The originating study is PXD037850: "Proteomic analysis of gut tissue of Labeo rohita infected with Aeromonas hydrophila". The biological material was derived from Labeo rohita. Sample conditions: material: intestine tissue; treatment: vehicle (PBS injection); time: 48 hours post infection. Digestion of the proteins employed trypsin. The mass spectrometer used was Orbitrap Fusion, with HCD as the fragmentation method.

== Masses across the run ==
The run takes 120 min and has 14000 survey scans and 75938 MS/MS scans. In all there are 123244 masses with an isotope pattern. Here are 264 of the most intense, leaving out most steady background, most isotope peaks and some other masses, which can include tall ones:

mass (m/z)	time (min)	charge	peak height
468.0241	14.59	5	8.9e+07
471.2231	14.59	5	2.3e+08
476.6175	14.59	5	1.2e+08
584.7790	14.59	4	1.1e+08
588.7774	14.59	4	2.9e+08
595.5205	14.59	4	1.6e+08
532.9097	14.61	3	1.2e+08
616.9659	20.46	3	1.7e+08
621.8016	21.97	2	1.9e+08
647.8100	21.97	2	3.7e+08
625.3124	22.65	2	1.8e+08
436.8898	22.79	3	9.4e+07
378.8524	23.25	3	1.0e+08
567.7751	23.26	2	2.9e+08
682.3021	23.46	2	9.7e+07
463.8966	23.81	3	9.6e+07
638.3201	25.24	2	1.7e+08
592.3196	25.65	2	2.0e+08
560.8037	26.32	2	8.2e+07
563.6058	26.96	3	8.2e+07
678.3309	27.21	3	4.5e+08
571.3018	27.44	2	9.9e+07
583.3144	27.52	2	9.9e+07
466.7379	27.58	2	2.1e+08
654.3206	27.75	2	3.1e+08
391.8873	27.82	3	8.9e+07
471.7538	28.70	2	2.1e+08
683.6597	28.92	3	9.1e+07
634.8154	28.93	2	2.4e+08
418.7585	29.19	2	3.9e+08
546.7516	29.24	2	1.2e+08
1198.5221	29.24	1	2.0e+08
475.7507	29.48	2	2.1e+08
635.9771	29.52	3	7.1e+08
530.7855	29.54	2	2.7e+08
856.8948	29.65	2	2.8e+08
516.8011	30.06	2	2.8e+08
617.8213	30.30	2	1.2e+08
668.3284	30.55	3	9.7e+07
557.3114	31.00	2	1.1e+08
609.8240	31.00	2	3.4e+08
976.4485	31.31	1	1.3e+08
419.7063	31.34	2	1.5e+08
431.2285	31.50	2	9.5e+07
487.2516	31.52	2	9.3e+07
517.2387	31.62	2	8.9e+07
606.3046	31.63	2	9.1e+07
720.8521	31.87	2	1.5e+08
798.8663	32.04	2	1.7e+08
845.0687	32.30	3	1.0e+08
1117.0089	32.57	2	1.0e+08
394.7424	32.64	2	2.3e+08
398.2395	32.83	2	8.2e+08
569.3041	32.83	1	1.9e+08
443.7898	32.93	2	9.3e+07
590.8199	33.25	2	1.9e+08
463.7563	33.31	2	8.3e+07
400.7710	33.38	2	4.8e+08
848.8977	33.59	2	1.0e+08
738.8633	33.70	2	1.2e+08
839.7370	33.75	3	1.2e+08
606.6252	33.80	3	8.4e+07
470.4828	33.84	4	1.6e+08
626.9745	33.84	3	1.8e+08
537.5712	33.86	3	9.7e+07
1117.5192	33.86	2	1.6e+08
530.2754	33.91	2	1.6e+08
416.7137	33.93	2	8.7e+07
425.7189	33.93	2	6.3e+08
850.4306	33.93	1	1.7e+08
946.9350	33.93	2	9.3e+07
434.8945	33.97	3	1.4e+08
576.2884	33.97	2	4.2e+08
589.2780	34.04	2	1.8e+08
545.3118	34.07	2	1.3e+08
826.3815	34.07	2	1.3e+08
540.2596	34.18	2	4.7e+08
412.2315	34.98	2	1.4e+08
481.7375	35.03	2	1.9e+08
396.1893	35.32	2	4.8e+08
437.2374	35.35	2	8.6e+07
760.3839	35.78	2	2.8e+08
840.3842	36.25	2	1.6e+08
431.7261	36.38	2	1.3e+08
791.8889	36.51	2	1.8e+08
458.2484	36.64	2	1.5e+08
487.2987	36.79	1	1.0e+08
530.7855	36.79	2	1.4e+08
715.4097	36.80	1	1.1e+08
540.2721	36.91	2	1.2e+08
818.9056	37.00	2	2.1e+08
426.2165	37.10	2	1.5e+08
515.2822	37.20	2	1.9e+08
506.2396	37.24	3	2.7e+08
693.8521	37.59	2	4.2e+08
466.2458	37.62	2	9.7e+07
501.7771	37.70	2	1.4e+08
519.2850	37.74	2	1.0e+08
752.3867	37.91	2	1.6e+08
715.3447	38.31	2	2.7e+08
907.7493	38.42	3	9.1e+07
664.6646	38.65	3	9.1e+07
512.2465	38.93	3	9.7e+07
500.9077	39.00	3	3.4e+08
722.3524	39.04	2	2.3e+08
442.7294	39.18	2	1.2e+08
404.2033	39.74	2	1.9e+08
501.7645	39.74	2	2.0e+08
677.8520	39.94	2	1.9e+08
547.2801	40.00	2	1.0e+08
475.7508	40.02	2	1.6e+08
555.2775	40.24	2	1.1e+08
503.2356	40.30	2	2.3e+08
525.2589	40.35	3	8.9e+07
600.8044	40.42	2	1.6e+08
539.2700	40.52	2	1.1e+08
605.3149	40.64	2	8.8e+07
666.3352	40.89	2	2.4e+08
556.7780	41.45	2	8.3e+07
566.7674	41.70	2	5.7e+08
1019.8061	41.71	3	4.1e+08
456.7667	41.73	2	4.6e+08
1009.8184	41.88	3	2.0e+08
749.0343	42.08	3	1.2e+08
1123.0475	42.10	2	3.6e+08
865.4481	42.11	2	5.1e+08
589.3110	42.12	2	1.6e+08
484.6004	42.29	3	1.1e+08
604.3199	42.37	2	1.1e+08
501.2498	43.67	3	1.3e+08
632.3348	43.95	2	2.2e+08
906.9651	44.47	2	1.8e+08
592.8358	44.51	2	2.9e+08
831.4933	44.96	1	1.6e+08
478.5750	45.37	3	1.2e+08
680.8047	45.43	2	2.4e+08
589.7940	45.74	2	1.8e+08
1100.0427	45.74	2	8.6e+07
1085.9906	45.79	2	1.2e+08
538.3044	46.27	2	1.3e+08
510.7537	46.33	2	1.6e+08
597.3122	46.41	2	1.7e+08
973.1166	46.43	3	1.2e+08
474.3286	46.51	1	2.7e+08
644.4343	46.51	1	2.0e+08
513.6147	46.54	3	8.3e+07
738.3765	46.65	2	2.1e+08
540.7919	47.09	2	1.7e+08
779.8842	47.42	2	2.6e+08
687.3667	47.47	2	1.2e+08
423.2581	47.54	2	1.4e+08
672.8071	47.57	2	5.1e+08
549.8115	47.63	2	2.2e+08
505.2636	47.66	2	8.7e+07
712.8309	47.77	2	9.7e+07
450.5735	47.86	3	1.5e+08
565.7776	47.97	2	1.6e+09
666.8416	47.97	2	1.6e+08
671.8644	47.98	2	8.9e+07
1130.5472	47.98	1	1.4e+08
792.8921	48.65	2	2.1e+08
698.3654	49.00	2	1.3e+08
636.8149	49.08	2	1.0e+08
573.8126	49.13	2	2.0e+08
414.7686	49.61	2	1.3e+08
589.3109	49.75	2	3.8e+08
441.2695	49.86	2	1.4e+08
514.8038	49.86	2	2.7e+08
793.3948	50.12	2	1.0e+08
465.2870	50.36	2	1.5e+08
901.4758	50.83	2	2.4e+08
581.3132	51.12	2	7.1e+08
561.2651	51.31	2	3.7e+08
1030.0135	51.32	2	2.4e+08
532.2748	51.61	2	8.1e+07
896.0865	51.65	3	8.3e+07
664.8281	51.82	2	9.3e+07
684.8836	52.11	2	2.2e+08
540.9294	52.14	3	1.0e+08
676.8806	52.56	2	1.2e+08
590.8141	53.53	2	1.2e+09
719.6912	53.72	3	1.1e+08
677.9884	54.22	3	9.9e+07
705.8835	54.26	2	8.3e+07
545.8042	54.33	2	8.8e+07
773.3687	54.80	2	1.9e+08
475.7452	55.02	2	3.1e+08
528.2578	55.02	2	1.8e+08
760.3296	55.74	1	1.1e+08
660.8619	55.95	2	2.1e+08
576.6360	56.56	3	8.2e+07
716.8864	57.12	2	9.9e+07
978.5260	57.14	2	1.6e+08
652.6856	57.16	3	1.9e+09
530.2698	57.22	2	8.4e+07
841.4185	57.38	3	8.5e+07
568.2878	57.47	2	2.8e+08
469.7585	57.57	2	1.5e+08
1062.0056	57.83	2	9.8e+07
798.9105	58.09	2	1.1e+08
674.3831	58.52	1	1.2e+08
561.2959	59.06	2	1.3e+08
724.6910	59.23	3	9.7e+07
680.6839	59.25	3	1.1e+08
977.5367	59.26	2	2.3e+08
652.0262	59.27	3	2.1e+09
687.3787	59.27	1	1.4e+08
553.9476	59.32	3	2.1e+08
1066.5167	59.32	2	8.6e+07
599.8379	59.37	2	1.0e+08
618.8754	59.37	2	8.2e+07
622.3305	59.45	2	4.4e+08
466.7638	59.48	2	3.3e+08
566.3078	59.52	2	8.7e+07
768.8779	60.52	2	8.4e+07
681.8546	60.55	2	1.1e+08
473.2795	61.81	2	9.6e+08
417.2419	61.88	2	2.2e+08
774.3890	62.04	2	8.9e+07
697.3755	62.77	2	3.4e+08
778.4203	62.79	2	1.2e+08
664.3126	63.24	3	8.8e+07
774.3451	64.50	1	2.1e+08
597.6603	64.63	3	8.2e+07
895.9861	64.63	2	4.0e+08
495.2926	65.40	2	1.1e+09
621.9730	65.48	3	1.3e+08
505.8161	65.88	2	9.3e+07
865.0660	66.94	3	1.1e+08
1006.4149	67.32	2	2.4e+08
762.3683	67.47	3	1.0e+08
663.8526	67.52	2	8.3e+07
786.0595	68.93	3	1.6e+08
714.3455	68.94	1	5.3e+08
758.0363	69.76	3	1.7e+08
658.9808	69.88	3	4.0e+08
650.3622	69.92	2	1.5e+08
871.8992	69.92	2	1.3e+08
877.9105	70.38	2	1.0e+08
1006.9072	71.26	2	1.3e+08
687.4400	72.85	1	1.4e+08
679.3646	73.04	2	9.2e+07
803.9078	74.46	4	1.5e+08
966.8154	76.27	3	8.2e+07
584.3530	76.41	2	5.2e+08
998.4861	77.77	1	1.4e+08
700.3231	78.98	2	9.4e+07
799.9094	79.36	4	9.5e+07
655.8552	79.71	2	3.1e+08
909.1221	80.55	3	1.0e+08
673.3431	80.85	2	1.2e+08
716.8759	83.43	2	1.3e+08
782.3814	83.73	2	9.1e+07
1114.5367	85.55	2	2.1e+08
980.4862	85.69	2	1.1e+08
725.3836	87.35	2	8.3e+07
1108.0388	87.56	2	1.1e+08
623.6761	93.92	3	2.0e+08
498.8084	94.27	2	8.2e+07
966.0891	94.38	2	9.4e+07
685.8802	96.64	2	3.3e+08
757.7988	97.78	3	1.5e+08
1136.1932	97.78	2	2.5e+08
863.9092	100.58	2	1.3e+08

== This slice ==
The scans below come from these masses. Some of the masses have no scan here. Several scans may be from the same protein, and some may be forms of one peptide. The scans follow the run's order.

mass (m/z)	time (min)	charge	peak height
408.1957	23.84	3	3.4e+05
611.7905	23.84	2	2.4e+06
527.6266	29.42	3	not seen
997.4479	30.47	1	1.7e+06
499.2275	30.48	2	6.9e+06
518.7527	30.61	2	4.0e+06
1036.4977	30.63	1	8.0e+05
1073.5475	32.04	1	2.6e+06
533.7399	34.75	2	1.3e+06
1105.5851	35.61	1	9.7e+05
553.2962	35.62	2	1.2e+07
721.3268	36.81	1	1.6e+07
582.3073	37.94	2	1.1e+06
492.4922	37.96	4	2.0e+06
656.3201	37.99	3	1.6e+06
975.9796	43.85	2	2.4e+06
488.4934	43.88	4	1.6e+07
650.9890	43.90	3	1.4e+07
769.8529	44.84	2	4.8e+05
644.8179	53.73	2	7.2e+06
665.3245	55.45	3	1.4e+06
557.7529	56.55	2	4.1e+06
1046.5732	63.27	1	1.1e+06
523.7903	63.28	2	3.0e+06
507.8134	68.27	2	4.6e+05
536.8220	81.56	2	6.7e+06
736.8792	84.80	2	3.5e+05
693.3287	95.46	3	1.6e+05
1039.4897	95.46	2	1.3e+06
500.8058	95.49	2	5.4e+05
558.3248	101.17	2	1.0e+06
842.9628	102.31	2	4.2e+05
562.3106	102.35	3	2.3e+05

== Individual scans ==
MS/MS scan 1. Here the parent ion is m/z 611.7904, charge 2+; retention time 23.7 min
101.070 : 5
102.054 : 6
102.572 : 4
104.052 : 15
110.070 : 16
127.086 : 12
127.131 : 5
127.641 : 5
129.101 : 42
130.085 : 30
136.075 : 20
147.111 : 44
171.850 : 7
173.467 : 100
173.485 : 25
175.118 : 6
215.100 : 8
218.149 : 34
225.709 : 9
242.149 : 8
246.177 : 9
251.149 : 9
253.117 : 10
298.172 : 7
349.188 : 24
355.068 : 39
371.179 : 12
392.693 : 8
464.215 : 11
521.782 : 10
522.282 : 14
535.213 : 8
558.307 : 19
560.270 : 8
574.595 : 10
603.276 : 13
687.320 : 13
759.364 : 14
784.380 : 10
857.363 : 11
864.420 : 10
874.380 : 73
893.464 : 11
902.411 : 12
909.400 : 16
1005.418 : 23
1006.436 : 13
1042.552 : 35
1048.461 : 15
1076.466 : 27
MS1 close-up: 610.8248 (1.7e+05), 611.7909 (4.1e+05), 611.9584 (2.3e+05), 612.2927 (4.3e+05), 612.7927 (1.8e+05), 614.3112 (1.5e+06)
Interpretation: RDESATVDMAK
Confidence: strong, 90%
Labelled peaks:
  147.111 y1
  218.149 y2
  349.188 y3
  464.215 y4
  759.364 b7
  874.380 b8
  1005.418 b9
  1076.466 b10
  129.101 y1-18
  130.085 y1-17
  1048.461 y10-18
  371.179 b7-18(2+)
  857.363 b8-17
  603.276 parent-17(2+)
  102.054 imm(E)
  104.052 imm(M)

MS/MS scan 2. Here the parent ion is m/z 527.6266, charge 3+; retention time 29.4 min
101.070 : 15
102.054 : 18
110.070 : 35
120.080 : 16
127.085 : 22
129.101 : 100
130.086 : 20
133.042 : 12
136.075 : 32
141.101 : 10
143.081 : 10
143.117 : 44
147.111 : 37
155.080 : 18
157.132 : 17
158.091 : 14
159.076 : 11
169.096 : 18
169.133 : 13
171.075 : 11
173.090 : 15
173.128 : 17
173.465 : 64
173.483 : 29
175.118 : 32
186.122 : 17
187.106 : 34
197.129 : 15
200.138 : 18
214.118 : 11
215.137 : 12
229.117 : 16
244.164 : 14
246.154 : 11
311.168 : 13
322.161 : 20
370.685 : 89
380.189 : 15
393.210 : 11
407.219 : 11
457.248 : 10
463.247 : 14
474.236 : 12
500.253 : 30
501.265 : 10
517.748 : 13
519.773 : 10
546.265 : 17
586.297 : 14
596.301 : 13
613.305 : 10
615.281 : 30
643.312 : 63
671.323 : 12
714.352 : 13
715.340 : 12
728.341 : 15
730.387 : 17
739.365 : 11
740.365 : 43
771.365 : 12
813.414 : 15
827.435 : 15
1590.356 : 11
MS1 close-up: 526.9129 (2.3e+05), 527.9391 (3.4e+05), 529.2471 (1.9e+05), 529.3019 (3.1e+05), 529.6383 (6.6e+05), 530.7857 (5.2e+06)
Interpretation: none found

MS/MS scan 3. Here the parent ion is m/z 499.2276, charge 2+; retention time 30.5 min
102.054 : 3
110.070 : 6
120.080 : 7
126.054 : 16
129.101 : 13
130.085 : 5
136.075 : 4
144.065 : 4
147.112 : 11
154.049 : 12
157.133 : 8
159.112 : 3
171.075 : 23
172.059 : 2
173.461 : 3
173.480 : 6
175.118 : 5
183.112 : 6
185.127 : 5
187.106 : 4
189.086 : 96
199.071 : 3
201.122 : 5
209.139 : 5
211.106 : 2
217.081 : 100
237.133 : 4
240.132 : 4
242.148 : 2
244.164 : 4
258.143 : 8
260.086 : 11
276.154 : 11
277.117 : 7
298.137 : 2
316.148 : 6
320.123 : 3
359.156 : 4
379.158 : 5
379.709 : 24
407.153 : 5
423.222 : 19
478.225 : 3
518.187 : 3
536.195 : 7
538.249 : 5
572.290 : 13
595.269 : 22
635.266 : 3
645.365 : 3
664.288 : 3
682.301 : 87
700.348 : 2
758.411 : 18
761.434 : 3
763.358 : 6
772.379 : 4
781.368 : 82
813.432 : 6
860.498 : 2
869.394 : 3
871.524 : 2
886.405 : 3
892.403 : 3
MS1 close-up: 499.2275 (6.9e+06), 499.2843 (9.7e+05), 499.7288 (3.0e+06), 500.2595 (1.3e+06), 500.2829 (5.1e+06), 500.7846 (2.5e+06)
Interpretation: SEVSGDFEK
Confidence: very strong, 99%
Labelled peaks:
  147.112 y1
  276.154 y2
  423.222 y3
  538.249 y4
  595.269 y5
  298.137 y5(2+)
  682.301 y6
  781.368 y7
  217.081 b2
  316.148 b3
  129.101 y1-18
  130.085 y1-17
  258.143 y2-18
  664.288 y6-18
  763.358 y7-18
  892.403 y8-18
  199.071 b2-18
  189.086 a2
  159.112 internal-VS-28
  187.106 internal-VS
  260.086 internal-SGD
  277.117 internal-FE
  320.123 internal-GDF
  359.156 internal-VSGD
  407.153 internal-SGDF
  102.054 imm(E)
  120.080 imm(F)

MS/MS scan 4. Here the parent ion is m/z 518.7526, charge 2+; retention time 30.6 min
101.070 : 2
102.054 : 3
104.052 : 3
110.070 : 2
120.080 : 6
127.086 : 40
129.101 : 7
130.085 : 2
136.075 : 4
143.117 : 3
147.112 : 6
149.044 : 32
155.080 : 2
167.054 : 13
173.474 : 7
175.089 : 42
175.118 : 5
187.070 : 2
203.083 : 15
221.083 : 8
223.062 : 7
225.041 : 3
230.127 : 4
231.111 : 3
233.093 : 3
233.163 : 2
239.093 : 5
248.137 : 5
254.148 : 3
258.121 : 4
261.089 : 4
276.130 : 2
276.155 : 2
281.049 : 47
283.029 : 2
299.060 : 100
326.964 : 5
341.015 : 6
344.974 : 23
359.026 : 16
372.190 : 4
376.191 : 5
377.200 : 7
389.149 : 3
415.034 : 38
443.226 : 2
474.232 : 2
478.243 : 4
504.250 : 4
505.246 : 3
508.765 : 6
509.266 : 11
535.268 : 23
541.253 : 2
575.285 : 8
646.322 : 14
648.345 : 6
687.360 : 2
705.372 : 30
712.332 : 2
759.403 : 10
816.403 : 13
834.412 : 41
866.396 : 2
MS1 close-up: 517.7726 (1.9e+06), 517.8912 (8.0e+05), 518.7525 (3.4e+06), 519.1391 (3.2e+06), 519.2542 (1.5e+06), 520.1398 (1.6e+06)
Interpretation: AMEGIGTTEK
Confidence: very strong, 99%
Labelled peaks:
  147.112 y1
  276.155 y2
  377.200 y3
  478.243 y4
  535.268 y5
  648.345 y6
  705.372 y7
  834.412 y8
  203.083 b2
  389.149 b4
  129.101 y1-18
  130.085 y1-17
  687.360 y7-18
  816.403 y8-18
  175.089 a2
  102.054 imm(E)
  104.052 imm(M)

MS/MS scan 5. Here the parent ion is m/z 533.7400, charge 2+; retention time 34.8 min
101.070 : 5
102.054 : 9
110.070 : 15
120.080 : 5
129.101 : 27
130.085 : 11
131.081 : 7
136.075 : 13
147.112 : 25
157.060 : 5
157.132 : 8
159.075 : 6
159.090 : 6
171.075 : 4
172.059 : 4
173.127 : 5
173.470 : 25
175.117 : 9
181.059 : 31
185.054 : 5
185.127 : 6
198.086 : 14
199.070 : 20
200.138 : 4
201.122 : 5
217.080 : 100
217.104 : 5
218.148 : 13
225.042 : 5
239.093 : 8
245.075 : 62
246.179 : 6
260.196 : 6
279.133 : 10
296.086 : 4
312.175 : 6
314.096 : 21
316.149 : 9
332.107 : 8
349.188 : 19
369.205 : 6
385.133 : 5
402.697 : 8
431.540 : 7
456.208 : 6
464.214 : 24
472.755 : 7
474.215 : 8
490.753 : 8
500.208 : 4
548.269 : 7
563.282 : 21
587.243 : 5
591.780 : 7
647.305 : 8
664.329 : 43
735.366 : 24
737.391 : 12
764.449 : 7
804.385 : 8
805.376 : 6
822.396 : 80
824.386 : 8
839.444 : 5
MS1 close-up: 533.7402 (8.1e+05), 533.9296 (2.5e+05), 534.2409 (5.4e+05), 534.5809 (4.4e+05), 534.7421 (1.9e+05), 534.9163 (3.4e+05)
Relative to scan 1, the neutral mass is about 156.10 Da lighter. The peaks in common include that scan's y1, y2, y3 and y4.
Interpretation: DESATVDMAK
Confidence: very strong, 99%
Labelled peaks:
  147.112 y1
  218.148 y2
  349.188 y3
  464.214 y4
  563.282 y5
  664.329 y6
  735.366 y7
  822.396 y8
  245.075 b2
  332.107 b3
  129.101 y1-18
  130.085 y1-17
  200.138 y2-18
  201.122 y2-17
  647.305 y6-17
  804.385 y8-18
  805.376 y8-17
  402.697 y8-18(2+)
  314.096 b3-18
  385.133 b4-18
  217.080 a2
  131.081 internal-SA-28
  159.075 internal-SA
  316.149 internal-TVD
  102.054 imm(E)

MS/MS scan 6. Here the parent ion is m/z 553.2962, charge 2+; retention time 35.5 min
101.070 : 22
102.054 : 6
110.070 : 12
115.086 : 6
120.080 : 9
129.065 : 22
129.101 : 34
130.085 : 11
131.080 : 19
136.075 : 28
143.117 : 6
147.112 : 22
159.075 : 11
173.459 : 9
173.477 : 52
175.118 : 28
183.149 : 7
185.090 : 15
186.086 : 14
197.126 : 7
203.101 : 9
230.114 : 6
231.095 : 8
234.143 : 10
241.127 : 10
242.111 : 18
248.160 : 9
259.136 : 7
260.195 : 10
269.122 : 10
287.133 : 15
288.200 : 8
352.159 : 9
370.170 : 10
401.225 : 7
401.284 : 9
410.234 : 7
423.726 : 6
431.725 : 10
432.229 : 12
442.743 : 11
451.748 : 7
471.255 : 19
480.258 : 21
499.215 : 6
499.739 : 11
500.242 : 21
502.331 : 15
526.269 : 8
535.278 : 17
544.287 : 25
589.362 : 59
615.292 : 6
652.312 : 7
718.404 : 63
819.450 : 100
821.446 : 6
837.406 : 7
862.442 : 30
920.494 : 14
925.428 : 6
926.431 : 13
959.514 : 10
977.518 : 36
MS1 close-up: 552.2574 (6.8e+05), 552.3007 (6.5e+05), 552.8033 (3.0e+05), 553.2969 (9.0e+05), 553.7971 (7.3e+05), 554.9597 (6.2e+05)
Interpretation: GAGTTESTLIR
Confidence: very strong, 99%
Labelled peaks:
  175.118 y1
  288.200 y2
  401.284 y3
  502.331 y4
  589.362 y5
  718.404 y6
  819.450 y7
  920.494 y8
  977.518 y9
  129.065 b2
  186.086 b3
  287.133 b4
  401.225 y7-18(2+)
  451.748 y8-18(2+)
  959.514 y9-18
  480.258 y9-18(2+)
  269.122 b4-18
  370.170 b5-18
  499.215 b6-18
  101.070 a2
  259.136 a4
  544.287 parent-18(2+)
  131.080 internal-GT-28
  159.075 internal-GT
  185.090 internal-TT-18
  203.101 internal-TT
  231.095 internal-TE
  102.054 imm(E)

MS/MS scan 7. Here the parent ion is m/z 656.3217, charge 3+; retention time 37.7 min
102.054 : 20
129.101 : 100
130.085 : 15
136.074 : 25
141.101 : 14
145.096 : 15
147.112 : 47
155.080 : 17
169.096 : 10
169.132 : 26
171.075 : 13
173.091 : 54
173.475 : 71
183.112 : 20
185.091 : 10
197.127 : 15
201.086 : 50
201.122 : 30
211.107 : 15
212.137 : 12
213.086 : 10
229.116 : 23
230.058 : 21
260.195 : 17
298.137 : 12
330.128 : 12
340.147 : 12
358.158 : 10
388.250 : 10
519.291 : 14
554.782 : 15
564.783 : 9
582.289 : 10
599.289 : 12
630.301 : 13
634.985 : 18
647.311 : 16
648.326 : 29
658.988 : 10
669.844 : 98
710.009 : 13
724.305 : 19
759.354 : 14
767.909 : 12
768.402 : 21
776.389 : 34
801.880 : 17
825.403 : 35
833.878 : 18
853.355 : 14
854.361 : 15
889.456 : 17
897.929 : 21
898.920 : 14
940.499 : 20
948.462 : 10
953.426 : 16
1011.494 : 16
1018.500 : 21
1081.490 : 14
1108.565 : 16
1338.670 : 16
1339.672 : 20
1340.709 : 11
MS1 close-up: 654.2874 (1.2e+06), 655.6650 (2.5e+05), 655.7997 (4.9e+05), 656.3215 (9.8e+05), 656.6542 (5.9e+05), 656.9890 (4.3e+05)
Interpretation: ATKDEEKM[+15.9949]EIQEMQLK
Confidence: very strong, 99%
Labelled peaks:
  147.112 y1
  260.195 y2
  388.250 y3
  519.291 y4
  648.326 y5
  776.389 y6
  1018.500 y8
  833.878 y13(2+)
  897.929 y14(2+)
  948.462 y15(2+)
  173.091 b2
  854.361 b14(2+)
  129.101 y1-18
  130.085 y1-17
  759.354 y6-17
  801.880 y13-64(2+)
  155.080 b2-18
  145.096 a2
  634.985 parent-64(3+)
  102.054 imm(E)

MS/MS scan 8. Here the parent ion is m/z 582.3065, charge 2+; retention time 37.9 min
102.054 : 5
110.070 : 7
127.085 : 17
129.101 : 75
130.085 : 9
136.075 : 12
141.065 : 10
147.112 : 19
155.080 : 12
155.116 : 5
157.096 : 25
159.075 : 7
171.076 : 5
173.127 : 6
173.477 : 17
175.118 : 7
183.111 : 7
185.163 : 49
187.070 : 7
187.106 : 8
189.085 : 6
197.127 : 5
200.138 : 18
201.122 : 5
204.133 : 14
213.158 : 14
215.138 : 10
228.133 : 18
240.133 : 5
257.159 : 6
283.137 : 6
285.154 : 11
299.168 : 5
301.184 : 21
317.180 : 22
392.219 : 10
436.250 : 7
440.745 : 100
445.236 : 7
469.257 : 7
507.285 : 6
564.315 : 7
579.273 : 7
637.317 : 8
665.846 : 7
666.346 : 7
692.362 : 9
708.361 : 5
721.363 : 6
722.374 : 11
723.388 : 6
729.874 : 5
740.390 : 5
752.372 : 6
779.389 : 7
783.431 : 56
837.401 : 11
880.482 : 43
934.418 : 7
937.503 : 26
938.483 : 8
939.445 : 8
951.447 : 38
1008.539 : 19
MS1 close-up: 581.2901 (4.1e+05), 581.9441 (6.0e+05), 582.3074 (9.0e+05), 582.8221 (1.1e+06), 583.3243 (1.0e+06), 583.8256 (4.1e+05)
Interpretation: VINDSQAFAAK
Confidence: very strong, 99%
Labelled peaks:
  147.112 y1
  436.250 y4
  507.285 y5
  722.374 y7
  837.401 y8
  951.447 y9
  213.158 b2
  129.101 y1-18
  130.085 y1-17
  200.138 y2-18
  201.122 y2-17
  934.418 y9-17
  185.163 a2

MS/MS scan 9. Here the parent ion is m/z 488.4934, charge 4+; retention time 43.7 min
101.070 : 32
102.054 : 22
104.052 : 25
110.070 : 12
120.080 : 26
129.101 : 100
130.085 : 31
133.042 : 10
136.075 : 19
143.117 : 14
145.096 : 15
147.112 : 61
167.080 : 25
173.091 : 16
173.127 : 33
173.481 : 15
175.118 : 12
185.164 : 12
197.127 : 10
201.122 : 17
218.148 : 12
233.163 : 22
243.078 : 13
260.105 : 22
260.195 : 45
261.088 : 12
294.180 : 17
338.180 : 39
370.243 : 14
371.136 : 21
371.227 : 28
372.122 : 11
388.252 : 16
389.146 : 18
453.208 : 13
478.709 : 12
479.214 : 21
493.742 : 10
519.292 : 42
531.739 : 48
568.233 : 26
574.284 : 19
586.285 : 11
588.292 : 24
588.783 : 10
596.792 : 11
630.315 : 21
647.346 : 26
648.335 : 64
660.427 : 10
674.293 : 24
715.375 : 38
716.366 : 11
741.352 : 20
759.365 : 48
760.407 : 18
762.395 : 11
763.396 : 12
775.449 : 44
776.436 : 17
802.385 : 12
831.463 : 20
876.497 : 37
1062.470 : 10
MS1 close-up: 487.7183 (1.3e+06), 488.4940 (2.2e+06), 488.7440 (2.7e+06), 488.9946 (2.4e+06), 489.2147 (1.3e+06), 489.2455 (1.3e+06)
Relative to scan 7, the neutral mass is about 16.00 Da lighter. Shared peaks include that scan's b2, y1, y2, y3, y4 and y5.
Interpretation: ATKDEEKMEIQEMQLK
Confidence: very strong, 99%
Labelled peaks:
  147.112 y1
  260.195 y2
  388.252 y3
  519.292 y4
  648.335 y5
  173.091 b2
  674.293 b6
  802.385 b7
  1062.470 b9
  531.739 b9(2+)
  129.101 y1-18
  130.085 y1-17
  370.243 y3-18
  371.227 y3-17
  759.365 y6-17
  145.096 a2
  371.136 internal-QEM-18
  389.146 internal-QEM
  101.070 imm(Q)
  102.054 imm(E)
  104.052 imm(M)

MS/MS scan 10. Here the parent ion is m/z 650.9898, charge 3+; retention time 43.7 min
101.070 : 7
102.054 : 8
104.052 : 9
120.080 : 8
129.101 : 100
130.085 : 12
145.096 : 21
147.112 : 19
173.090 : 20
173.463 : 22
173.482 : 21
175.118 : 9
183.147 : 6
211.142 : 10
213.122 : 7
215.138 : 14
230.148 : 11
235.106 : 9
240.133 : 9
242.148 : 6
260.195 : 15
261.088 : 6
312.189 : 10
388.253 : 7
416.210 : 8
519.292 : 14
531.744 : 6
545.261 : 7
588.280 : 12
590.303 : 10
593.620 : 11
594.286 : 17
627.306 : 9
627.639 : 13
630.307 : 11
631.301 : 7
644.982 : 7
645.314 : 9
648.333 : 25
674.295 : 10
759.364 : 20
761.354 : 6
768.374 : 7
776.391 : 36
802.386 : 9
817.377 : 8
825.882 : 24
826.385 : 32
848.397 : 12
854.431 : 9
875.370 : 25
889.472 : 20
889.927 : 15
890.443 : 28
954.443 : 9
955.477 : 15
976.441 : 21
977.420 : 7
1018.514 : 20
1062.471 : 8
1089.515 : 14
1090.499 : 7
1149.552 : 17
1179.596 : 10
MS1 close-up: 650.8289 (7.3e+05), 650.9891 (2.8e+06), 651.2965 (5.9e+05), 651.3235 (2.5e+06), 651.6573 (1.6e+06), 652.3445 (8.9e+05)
The same neutral mass as scan 9, at another charge and at about the same time. The peaks in common include that scan's b7, b9, b9(2+), y1, y2, y3, y4 and y5.
Interpretation: ATKDEEKMEIQEMQLK
Confidence: very strong, 99%
Labelled peaks:
  147.112 y1
  260.195 y2
  388.253 y3
  519.292 y4
  648.333 y5
  776.391 y6
  889.472 y7
  1018.514 y8
  1149.552 y9
  768.374 y12(2+)
  825.882 y13(2+)
  889.927 y14(2+)
  593.620 y14(3+)
  627.306 y15(3+)
  173.090 b2
  416.210 b4
  674.295 b6
  802.386 b7
  1062.471 b9
  531.744 b9(2+)
  588.280 b10(2+)
  129.101 y1-18
  130.085 y1-17
  631.301 y5-17
  759.364 y6-17
  817.377 y13-17(2+)
  145.096 a2
  644.982 parent-18(3+)
  645.314 parent-17(3+)
  230.148 internal-TK
  242.148 internal-IQ
  261.088 internal-ME
  101.070 imm(Q)
  102.054 imm(E)
  104.052 imm(M)
  627.639 y15(3+)+i
  826.385 y13(2+)+i

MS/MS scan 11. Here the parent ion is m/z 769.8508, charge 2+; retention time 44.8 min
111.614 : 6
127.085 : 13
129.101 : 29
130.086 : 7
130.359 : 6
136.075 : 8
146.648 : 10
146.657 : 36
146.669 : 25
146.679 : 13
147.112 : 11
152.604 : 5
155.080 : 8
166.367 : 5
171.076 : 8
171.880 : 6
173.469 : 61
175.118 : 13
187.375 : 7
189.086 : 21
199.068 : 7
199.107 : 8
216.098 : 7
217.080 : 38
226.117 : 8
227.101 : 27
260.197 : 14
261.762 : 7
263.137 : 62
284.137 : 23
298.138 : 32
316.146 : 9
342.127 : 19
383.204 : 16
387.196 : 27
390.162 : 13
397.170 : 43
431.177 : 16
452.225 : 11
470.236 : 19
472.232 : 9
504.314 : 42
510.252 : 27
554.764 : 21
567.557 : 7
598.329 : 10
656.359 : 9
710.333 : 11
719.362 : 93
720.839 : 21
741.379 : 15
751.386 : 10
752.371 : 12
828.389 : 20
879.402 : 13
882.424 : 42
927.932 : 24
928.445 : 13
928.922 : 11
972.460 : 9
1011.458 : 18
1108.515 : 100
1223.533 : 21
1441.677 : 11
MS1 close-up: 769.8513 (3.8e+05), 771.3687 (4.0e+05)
Interpretation: DTVDPEYPTTTGSR
Confidence: very strong, 99%
Labelled peaks:
  175.118 y1
  719.362 y7
  882.424 y8
  1011.458 y9
  1108.515 y10
  554.764 y10(2+)
  1223.533 y11
  217.080 b2
  316.146 b3
  431.177 b4
  199.068 b2-18
  298.138 b3-18
  189.086 a2
  342.127 internal-DPE
  390.162 internal-PEY
  136.075 imm(Y)

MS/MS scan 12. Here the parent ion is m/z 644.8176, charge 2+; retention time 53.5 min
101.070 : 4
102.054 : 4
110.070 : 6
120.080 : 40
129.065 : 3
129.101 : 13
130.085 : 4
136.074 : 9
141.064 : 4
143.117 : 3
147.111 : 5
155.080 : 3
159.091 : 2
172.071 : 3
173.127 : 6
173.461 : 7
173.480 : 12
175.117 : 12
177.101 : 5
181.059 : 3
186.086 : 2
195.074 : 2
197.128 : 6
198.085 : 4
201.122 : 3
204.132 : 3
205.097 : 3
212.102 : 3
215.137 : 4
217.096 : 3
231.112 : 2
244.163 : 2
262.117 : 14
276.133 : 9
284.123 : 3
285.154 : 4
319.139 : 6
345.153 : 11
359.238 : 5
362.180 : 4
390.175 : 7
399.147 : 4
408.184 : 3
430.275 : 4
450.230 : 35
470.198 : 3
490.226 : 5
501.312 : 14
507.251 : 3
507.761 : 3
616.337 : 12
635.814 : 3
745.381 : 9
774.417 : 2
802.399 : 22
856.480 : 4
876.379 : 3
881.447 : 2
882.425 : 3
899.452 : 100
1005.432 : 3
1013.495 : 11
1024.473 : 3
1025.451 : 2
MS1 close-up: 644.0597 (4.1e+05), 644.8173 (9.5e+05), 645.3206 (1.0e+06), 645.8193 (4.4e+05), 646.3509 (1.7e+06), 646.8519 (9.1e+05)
Interpretation: AGFNPGEDAAALR
Confidence: very strong, 99%
Labelled peaks:
  175.117 y1
  359.238 y3
  430.275 y4
  501.312 y5
  616.337 y6
  745.381 y7
  802.399 y8
  899.452 y9
  450.230 y9(2+)
  1013.495 y10
  507.251 y10(2+)
  129.065 b2
  276.133 b3
  390.175 b4
  881.447 y9-18
  882.425 y9-17
  470.198 b5-17
  101.070 a2
  362.180 a4
  635.814 parent-18(2+)
  155.080 internal-PG
  177.101 internal-GF-28
  205.097 internal-GF
  212.102 internal-NP
  262.117 internal-FN
  284.123 internal-PGE
  319.139 internal-GFN
  399.147 internal-PGED
  102.054 imm(E)
  120.080 imm(F)

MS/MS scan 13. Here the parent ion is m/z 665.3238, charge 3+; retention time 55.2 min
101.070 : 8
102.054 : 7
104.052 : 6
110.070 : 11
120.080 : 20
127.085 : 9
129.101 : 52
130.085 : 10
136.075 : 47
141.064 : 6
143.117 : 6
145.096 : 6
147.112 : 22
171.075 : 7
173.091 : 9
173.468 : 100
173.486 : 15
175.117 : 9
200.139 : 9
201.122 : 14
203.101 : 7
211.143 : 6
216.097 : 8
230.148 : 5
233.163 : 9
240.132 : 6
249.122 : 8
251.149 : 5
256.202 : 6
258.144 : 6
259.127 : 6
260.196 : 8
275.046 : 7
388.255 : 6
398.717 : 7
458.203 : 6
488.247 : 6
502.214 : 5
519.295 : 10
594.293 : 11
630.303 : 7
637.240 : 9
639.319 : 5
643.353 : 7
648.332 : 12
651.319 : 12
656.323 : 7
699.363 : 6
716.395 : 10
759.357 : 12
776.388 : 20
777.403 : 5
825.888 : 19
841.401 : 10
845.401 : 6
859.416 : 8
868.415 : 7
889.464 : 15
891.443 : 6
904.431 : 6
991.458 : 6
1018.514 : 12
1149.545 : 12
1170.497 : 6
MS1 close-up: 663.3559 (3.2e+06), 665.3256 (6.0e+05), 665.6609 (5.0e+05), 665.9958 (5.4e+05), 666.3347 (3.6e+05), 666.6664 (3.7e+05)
Against scan 10, the neutral mass is about 43.00 Da heavier. The peaks in common include that scan's y3, y4, y5, y6, y7, y8, y9 and y13(2+). Moved by the same mass: that scan's b2 to 216.097, b7 to 845.401.
Interpretation: [+43.0058]-ATKDEEKMEIQEMQLK
Confidence: moderate, 80%
Labelled peaks:
  147.112 y1
  260.196 y2
  388.255 y3
  519.295 y4
  648.332 y5
  776.388 y6
  889.464 y7
  1018.514 y8
  1149.545 y9
  639.319 y10(2+)
  825.888 y13(2+)
  216.097 b2
  845.401 b7
  129.101 y1-18
  130.085 y1-17
  759.357 y6-17
  502.214 internal-KDEE
  101.070 imm(Q)
  102.054 imm(E)
  104.052 imm(M)

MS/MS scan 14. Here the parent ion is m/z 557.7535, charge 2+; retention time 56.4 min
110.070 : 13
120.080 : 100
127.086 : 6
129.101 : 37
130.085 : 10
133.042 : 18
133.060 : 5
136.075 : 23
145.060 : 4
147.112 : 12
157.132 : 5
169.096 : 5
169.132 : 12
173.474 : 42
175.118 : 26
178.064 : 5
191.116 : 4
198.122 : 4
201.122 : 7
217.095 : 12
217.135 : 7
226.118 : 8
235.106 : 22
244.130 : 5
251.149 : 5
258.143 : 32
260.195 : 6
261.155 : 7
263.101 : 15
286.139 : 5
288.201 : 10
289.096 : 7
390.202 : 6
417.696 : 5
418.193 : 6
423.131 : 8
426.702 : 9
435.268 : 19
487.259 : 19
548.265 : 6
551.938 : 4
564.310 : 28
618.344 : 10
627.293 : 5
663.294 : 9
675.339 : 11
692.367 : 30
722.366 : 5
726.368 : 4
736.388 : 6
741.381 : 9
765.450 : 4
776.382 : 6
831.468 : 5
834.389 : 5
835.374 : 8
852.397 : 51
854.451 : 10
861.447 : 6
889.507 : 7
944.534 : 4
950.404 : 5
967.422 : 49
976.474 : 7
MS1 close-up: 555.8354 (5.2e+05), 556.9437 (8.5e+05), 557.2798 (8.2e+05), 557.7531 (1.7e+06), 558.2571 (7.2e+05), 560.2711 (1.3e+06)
Interpretation: FDC[+57.0215]QEFIR
Confidence: very strong, 99%
Labelled peaks:
  175.118 y1
  288.201 y2
  435.268 y3
  564.310 y4
  692.367 y5
  852.397 y6
  426.702 y6(2+)
  967.422 y7
  263.101 b2
  423.131 b3
  675.339 y5-17
  834.389 y6-18
  835.374 y6-17
  417.696 y6-18(2+)
  418.193 y6-17(2+)
  950.404 y7-17
  235.106 a2
  289.096 internal-C[+57.0215]Q
  390.202 internal-EFI
  120.080 imm(F)
  133.042 imm(C(cam))

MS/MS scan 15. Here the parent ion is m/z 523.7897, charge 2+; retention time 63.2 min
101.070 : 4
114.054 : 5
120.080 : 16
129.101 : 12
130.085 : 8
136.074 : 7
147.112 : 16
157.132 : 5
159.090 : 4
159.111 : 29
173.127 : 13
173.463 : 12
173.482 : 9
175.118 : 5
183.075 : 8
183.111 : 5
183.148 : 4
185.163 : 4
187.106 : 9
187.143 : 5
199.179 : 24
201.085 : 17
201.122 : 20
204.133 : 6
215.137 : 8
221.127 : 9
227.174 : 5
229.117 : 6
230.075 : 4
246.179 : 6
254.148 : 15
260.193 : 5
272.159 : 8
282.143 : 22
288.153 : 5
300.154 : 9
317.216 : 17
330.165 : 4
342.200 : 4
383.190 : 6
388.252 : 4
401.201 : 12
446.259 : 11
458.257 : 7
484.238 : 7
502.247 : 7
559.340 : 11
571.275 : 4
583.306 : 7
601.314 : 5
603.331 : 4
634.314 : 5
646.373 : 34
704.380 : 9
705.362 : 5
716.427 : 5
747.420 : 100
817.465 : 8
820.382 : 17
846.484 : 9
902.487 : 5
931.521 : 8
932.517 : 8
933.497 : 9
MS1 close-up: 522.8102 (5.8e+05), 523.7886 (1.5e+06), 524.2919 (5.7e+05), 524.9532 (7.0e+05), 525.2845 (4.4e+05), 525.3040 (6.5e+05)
Interpretation: [+42.0106]-ASVTSIEAVK
Confidence: very strong, 99%
Labelled peaks:
  147.112 y1
  246.179 y2
  317.216 y3
  446.259 y4
  559.340 y5
  646.373 y6
  747.420 y7
  846.484 y8
  114.054 b1
  201.085 b2
  300.154 b3
  401.201 b4
  601.314 b6
  129.101 y1-18
  130.085 y1-17
  458.257 y9-18(2+)
  183.075 b2-18
  282.143 b3-18
  383.190 b4-18
  583.306 b6-18
  272.159 a3
  159.111 internal-SV-28
  173.127 internal-VT-28
  183.111 internal-VT-18
  187.106 internal-SV
  201.122 internal-VT
  288.153 internal-SVT
  330.165 internal-SIE

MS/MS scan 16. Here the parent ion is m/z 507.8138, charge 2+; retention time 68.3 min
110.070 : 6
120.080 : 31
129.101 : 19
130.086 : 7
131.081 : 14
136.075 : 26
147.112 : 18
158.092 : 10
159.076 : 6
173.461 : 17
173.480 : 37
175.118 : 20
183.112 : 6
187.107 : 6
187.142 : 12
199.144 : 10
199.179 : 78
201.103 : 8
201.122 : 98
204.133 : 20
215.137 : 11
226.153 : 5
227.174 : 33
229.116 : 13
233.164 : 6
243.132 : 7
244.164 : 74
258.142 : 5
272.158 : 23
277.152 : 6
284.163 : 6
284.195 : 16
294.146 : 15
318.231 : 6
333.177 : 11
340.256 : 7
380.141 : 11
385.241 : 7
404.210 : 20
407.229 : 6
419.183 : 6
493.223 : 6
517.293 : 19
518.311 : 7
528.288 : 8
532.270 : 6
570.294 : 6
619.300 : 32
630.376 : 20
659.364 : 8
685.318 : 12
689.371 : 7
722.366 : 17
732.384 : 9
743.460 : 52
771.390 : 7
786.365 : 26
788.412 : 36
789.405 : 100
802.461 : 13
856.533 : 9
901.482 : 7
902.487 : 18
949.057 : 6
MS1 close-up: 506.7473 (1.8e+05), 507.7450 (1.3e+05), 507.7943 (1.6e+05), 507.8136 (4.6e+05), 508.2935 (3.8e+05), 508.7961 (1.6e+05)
Interpretation: [+57.0215]-TLLILAEGK
Confidence: moderate, 80%
Labelled peaks:
  147.112 y1
  204.133 y2
  333.177 y3
  404.210 y4
  517.293 y5
  630.376 y6
  743.460 y7
  159.076 b1
  272.158 b2
  385.241 b3
  129.101 y1-18
  130.086 y1-17
  187.107 y2-17
  131.081 a1
  244.164 a2
  340.256 internal-LLI

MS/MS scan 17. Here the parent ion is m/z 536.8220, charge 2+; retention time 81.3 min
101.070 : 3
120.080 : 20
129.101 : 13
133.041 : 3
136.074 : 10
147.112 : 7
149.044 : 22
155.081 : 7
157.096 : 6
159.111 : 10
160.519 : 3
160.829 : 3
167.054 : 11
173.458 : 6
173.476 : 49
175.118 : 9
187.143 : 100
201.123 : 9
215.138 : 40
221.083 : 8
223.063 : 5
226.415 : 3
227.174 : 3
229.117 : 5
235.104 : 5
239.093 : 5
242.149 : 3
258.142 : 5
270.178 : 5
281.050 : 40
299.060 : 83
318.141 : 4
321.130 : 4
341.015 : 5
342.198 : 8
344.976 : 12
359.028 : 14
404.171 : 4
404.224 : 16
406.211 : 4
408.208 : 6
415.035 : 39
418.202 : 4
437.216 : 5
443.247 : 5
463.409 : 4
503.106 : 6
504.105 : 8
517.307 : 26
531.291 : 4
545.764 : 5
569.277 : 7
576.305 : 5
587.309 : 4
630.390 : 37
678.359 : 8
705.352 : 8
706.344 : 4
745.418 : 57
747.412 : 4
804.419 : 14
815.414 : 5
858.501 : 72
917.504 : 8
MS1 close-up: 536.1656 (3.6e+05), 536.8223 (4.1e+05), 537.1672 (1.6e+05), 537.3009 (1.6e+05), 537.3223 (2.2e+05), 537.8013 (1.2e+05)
Interpretation: TLIDILTQR
Confidence: very strong, 99%
Labelled peaks:
  175.118 y1
  404.224 y3
  517.307 y4
  630.390 y5
  745.418 y6
  858.501 y7
  215.138 b2
  443.247 b4
  187.143 a2
  342.198 internal-LID
  101.070 imm(Q)

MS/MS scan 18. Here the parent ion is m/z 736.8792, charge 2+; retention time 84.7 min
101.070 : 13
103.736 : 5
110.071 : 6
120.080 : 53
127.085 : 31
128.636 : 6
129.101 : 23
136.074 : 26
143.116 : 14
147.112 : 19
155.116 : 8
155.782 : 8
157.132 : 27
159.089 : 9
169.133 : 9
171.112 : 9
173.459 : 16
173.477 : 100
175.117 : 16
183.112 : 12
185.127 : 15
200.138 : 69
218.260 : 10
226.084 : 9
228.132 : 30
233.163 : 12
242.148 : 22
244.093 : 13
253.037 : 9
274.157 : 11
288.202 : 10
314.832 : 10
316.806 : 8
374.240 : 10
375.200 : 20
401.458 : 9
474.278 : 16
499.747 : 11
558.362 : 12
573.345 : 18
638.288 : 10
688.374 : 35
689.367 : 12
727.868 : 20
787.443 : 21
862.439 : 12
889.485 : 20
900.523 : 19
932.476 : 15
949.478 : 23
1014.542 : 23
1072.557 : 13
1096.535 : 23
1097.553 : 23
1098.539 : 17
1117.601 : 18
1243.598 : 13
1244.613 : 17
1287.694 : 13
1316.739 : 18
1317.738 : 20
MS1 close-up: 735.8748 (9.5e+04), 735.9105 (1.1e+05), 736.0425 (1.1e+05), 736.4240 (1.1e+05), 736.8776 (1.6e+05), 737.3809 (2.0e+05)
Interpretation: QDNTNLVDVWLR
Confidence: very strong, 99%
Labelled peaks:
  175.117 y1
  288.202 y2
  474.278 y3
  573.345 y4
  688.374 y5
  787.443 y6
  900.523 y7
  244.093 b2
  226.084 b2-18
  101.070 a1
  727.868 parent-18(2+)
  159.089 imm(W)

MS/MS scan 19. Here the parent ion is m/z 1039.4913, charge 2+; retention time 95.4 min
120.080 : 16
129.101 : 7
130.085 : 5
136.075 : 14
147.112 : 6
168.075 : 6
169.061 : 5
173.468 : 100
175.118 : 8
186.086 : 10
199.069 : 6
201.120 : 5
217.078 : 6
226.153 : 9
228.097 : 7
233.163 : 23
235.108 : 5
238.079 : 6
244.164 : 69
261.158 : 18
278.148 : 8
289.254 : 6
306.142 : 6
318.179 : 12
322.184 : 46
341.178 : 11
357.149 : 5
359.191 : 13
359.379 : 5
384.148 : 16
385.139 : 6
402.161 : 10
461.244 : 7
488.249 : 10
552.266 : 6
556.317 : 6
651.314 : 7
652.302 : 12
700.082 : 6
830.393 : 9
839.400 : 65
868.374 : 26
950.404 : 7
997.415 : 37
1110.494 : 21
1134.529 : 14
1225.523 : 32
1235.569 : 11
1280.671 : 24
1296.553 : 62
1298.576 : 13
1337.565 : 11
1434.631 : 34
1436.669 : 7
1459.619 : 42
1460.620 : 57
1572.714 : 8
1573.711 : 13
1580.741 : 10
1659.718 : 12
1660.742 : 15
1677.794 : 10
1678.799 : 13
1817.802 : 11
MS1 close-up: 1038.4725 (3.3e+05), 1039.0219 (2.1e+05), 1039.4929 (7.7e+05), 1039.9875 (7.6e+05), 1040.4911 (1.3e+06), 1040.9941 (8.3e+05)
Interpretation: LFGTSLYADIESETGGDFR
Confidence: very strong, 99%
Labelled peaks:
  175.118 y1
  322.184 y2
  652.302 y6
  868.374 y8
  997.415 y9
  1110.494 y10
  1225.523 y11
  1296.553 y12
  1459.619 y13
  1572.714 y14
  1817.802 y17
  261.158 b2
  318.179 b3
  488.249 b5-18
  233.163 a2
  306.142 internal-FGT
  120.080 imm(F)
  136.075 imm(Y)
  1460.620 y13+i
  1573.711 y14+i
Probably mixed in: QGSEPPTFTGWFQAWDPK (2+), giving y1 147.112, b2 186.086, y2 244.164, y3 359.191, b4 402.161, y9 1134.529, y10 1235.569, y13 1580.741, y14 1677.794

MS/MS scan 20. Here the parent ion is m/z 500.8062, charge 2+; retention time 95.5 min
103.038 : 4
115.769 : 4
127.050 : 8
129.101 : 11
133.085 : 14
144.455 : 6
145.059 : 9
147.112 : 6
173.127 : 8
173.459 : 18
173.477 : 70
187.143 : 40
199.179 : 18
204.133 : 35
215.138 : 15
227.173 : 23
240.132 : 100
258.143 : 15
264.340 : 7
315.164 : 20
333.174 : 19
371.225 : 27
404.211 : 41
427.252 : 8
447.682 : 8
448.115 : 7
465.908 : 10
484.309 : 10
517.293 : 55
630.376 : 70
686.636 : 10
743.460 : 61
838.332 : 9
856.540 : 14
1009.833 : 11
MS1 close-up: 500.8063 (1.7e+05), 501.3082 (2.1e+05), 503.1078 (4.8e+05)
Interpretation: [+43.0058]-TLLILAEGK
Confidence: strong, 90%
Labelled peaks:
  147.112 y1
  204.133 y2
  333.174 y3
  404.211 y4
  517.293 y5
  630.376 y6
  743.460 y7
  856.540 y8
  145.059 b1
  258.143 b2
  371.225 b3
  484.309 b4
  129.101 y1-18
  315.164 y3-18
  240.132 b2-18
  199.179 internal-LL-28
  227.173 internal-LL
  427.252 internal-ILAE

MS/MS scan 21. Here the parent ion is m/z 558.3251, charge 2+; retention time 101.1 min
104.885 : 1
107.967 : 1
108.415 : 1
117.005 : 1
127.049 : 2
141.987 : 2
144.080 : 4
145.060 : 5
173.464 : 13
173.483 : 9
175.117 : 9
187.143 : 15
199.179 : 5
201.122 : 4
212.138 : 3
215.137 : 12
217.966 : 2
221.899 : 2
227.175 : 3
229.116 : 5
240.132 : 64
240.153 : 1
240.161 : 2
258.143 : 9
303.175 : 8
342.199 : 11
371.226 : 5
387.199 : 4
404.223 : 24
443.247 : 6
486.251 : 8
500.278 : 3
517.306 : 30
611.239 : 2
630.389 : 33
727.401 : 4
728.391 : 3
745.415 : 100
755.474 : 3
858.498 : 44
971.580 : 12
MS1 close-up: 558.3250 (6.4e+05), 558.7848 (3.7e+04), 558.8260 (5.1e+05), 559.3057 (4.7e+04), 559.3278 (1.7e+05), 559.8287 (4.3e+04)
Compared with scan 17, this peptide measures about 43.01 Da heavier. Shared peaks include scan 17's y1, y3, y4, y5, y6 and y7. Shifted by that mass: that scan's b2 to 258.143, b4 to 486.251.
Interpretation: [+43.0058]-TLIDILTQR
Confidence: strong, 90%
Labelled peaks:
  175.117 y1
  303.175 y2
  404.223 y3
  517.306 y4
  630.389 y5
  745.415 y6
  858.498 y7
  971.580 y8
  145.060 b1
  258.143 b2
  371.226 b3
  486.251 b4
  387.199 y3-17
  500.278 y4-17
  727.401 y6-18
  728.391 y6-17
  240.132 b2-18
  187.143 internal-LT-28
  199.179 internal-LI-28
  201.122 internal-ID-28
  215.137 internal-LT
  227.175 internal-LI
  229.116 internal-ID
  342.199 internal-LID
  443.247 internal-DILT

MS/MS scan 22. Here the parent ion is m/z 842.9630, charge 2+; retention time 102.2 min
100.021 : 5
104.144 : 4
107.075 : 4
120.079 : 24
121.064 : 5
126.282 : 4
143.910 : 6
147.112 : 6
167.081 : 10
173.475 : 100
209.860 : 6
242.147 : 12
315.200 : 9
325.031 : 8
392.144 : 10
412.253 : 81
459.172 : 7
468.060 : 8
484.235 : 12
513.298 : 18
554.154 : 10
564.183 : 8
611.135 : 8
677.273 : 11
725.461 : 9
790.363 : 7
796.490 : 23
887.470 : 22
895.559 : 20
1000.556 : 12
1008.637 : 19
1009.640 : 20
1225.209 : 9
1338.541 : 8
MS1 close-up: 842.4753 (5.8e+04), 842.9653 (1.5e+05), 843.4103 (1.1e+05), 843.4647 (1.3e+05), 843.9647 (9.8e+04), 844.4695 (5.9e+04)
Interpretation: GDFEDILVALVTPPAK
Confidence: very strong, 99%
Labelled peaks:
  147.112 y1
  315.200 y3
  412.253 y4
  513.298 y5
  725.461 y7
  796.490 y8
  895.559 y9
  1008.637 y10
  564.183 b5
  677.273 b6
  790.363 b7
  392.144 internal-DFE
  120.079 imm(F)
  1009.640 y10+i

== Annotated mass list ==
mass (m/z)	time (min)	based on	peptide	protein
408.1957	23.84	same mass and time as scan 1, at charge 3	RDESATVDMAK	Annexin (A0A498MM94)
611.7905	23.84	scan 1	RDESATVDMAK	Annexin (A0A498MM94)
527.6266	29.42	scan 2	not assigned	-
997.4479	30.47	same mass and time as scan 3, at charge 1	SEVSGDFEK	Annexin (A0A498MM94)
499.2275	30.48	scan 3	SEVSGDFEK	Annexin (A0A498MM94)
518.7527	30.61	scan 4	AMEGIGTTEK	Annexin (A0A498MM94)
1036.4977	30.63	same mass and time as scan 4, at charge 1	AMEGIGTTEK	Annexin (A0A498MM94)
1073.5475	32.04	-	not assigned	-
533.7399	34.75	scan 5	DESATVDMAK	Annexin (A0A498MM94)
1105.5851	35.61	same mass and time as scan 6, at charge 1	GAGTTESTLIR	Annexin (A0A498MM94)
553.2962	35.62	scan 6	GAGTTESTLIR	Annexin (A0A498MM94)
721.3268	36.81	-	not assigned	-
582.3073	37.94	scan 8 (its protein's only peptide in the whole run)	VINDSQAFAAK	1-acyl-sn-glycerol-3-phosphate acyltransferase epsilon (A0A498N494) (rests on one peptide)
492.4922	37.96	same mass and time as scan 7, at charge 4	ATKDEEKM[+15.9949]EIQEMQLK	Gamma-secretase subunit APH-1 (A0A498LY90)
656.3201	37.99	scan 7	ATKDEEKM[+15.9949]EIQEMQLK	Gamma-secretase subunit APH-1 (A0A498LY90)
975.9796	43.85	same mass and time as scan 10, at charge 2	ATKDEEKMEIQEMQLK	Gamma-secretase subunit APH-1 (A0A498LY90)
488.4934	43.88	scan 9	ATKDEEKMEIQEMQLK	Gamma-secretase subunit APH-1 (A0A498LY90)
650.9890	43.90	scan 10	ATKDEEKMEIQEMQLK	Gamma-secretase subunit APH-1 (A0A498LY90)
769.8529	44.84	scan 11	DTVDPEYPTTTGSR	Intestinal-type alkaline phosphatase (A0ABQ8LHI9)
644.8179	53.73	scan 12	AGFNPGEDAAALR	Annexin (A0A498MM94)
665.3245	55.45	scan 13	[+43.0058]-ATKDEEKMEIQEMQLK (uncertain)	Gamma-secretase subunit APH-1 (A0A498LY90), if the peptide is right
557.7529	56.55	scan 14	FDC[+57.0215]QEFIR	Annexin (A0A498MM94)
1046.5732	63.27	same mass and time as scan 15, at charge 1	[+42.0106]-ASVTSIEAVK	Gamma-secretase subunit APH-1 (A0A498LY90)
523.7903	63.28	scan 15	[+42.0106]-ASVTSIEAVK	Gamma-secretase subunit APH-1 (A0A498LY90)
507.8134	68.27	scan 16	[+57.0215]-TLLILAEGK (uncertain)	Annexin (A0A498MM94), if the peptide is right
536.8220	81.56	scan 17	TLIDILTQR	Annexin (A0A498MM94)
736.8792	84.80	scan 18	QDNTNLVDVWLR	Intestinal-type alkaline phosphatase (A0ABQ8LHI9)
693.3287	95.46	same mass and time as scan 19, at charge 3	LFGTSLYADIESETGGDFR	Annexin (A0A498MM94)
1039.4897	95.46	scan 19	LFGTSLYADIESETGGDFR	Annexin (A0A498MM94)
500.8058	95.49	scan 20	[+43.0058]-TLLILAEGK	Annexin (A0A498MM94)
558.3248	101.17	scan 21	[+43.0058]-TLIDILTQR	Annexin (A0A498MM94)
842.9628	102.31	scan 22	GDFEDILVALVTPPAK	Annexin (A0A498MM94)
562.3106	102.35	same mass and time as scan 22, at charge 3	GDFEDILVALVTPPAK	Annexin (A0A498MM94)

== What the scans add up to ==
- Scans 1, 3, 4, 5, 6, 12, 14, 17, 19, 20, 21 and 22: 11 peptides of Annexin (ROHU_024301, A0A498MM94). These scans cover residues 204-216, 218-236, 266-289, 334-362, 369-379 and 399-417 of its 429 residues. Scan 16 may belong here too.
- Scans 7, 9, 10 and 15: 2 peptides of Gamma-secretase subunit APH-1 (ROHU_010430, A0A498LY90). These scans cover residues 2-11 and 98-113 of its 498 residues. Scan 13 may belong here too.
- Scans 11 and 18: 2 peptides of Intestinal-type alkaline phosphatase (H4Q32_000059, A0ABQ8LHI9). These scans cover residues 234-259 of its 522 residues.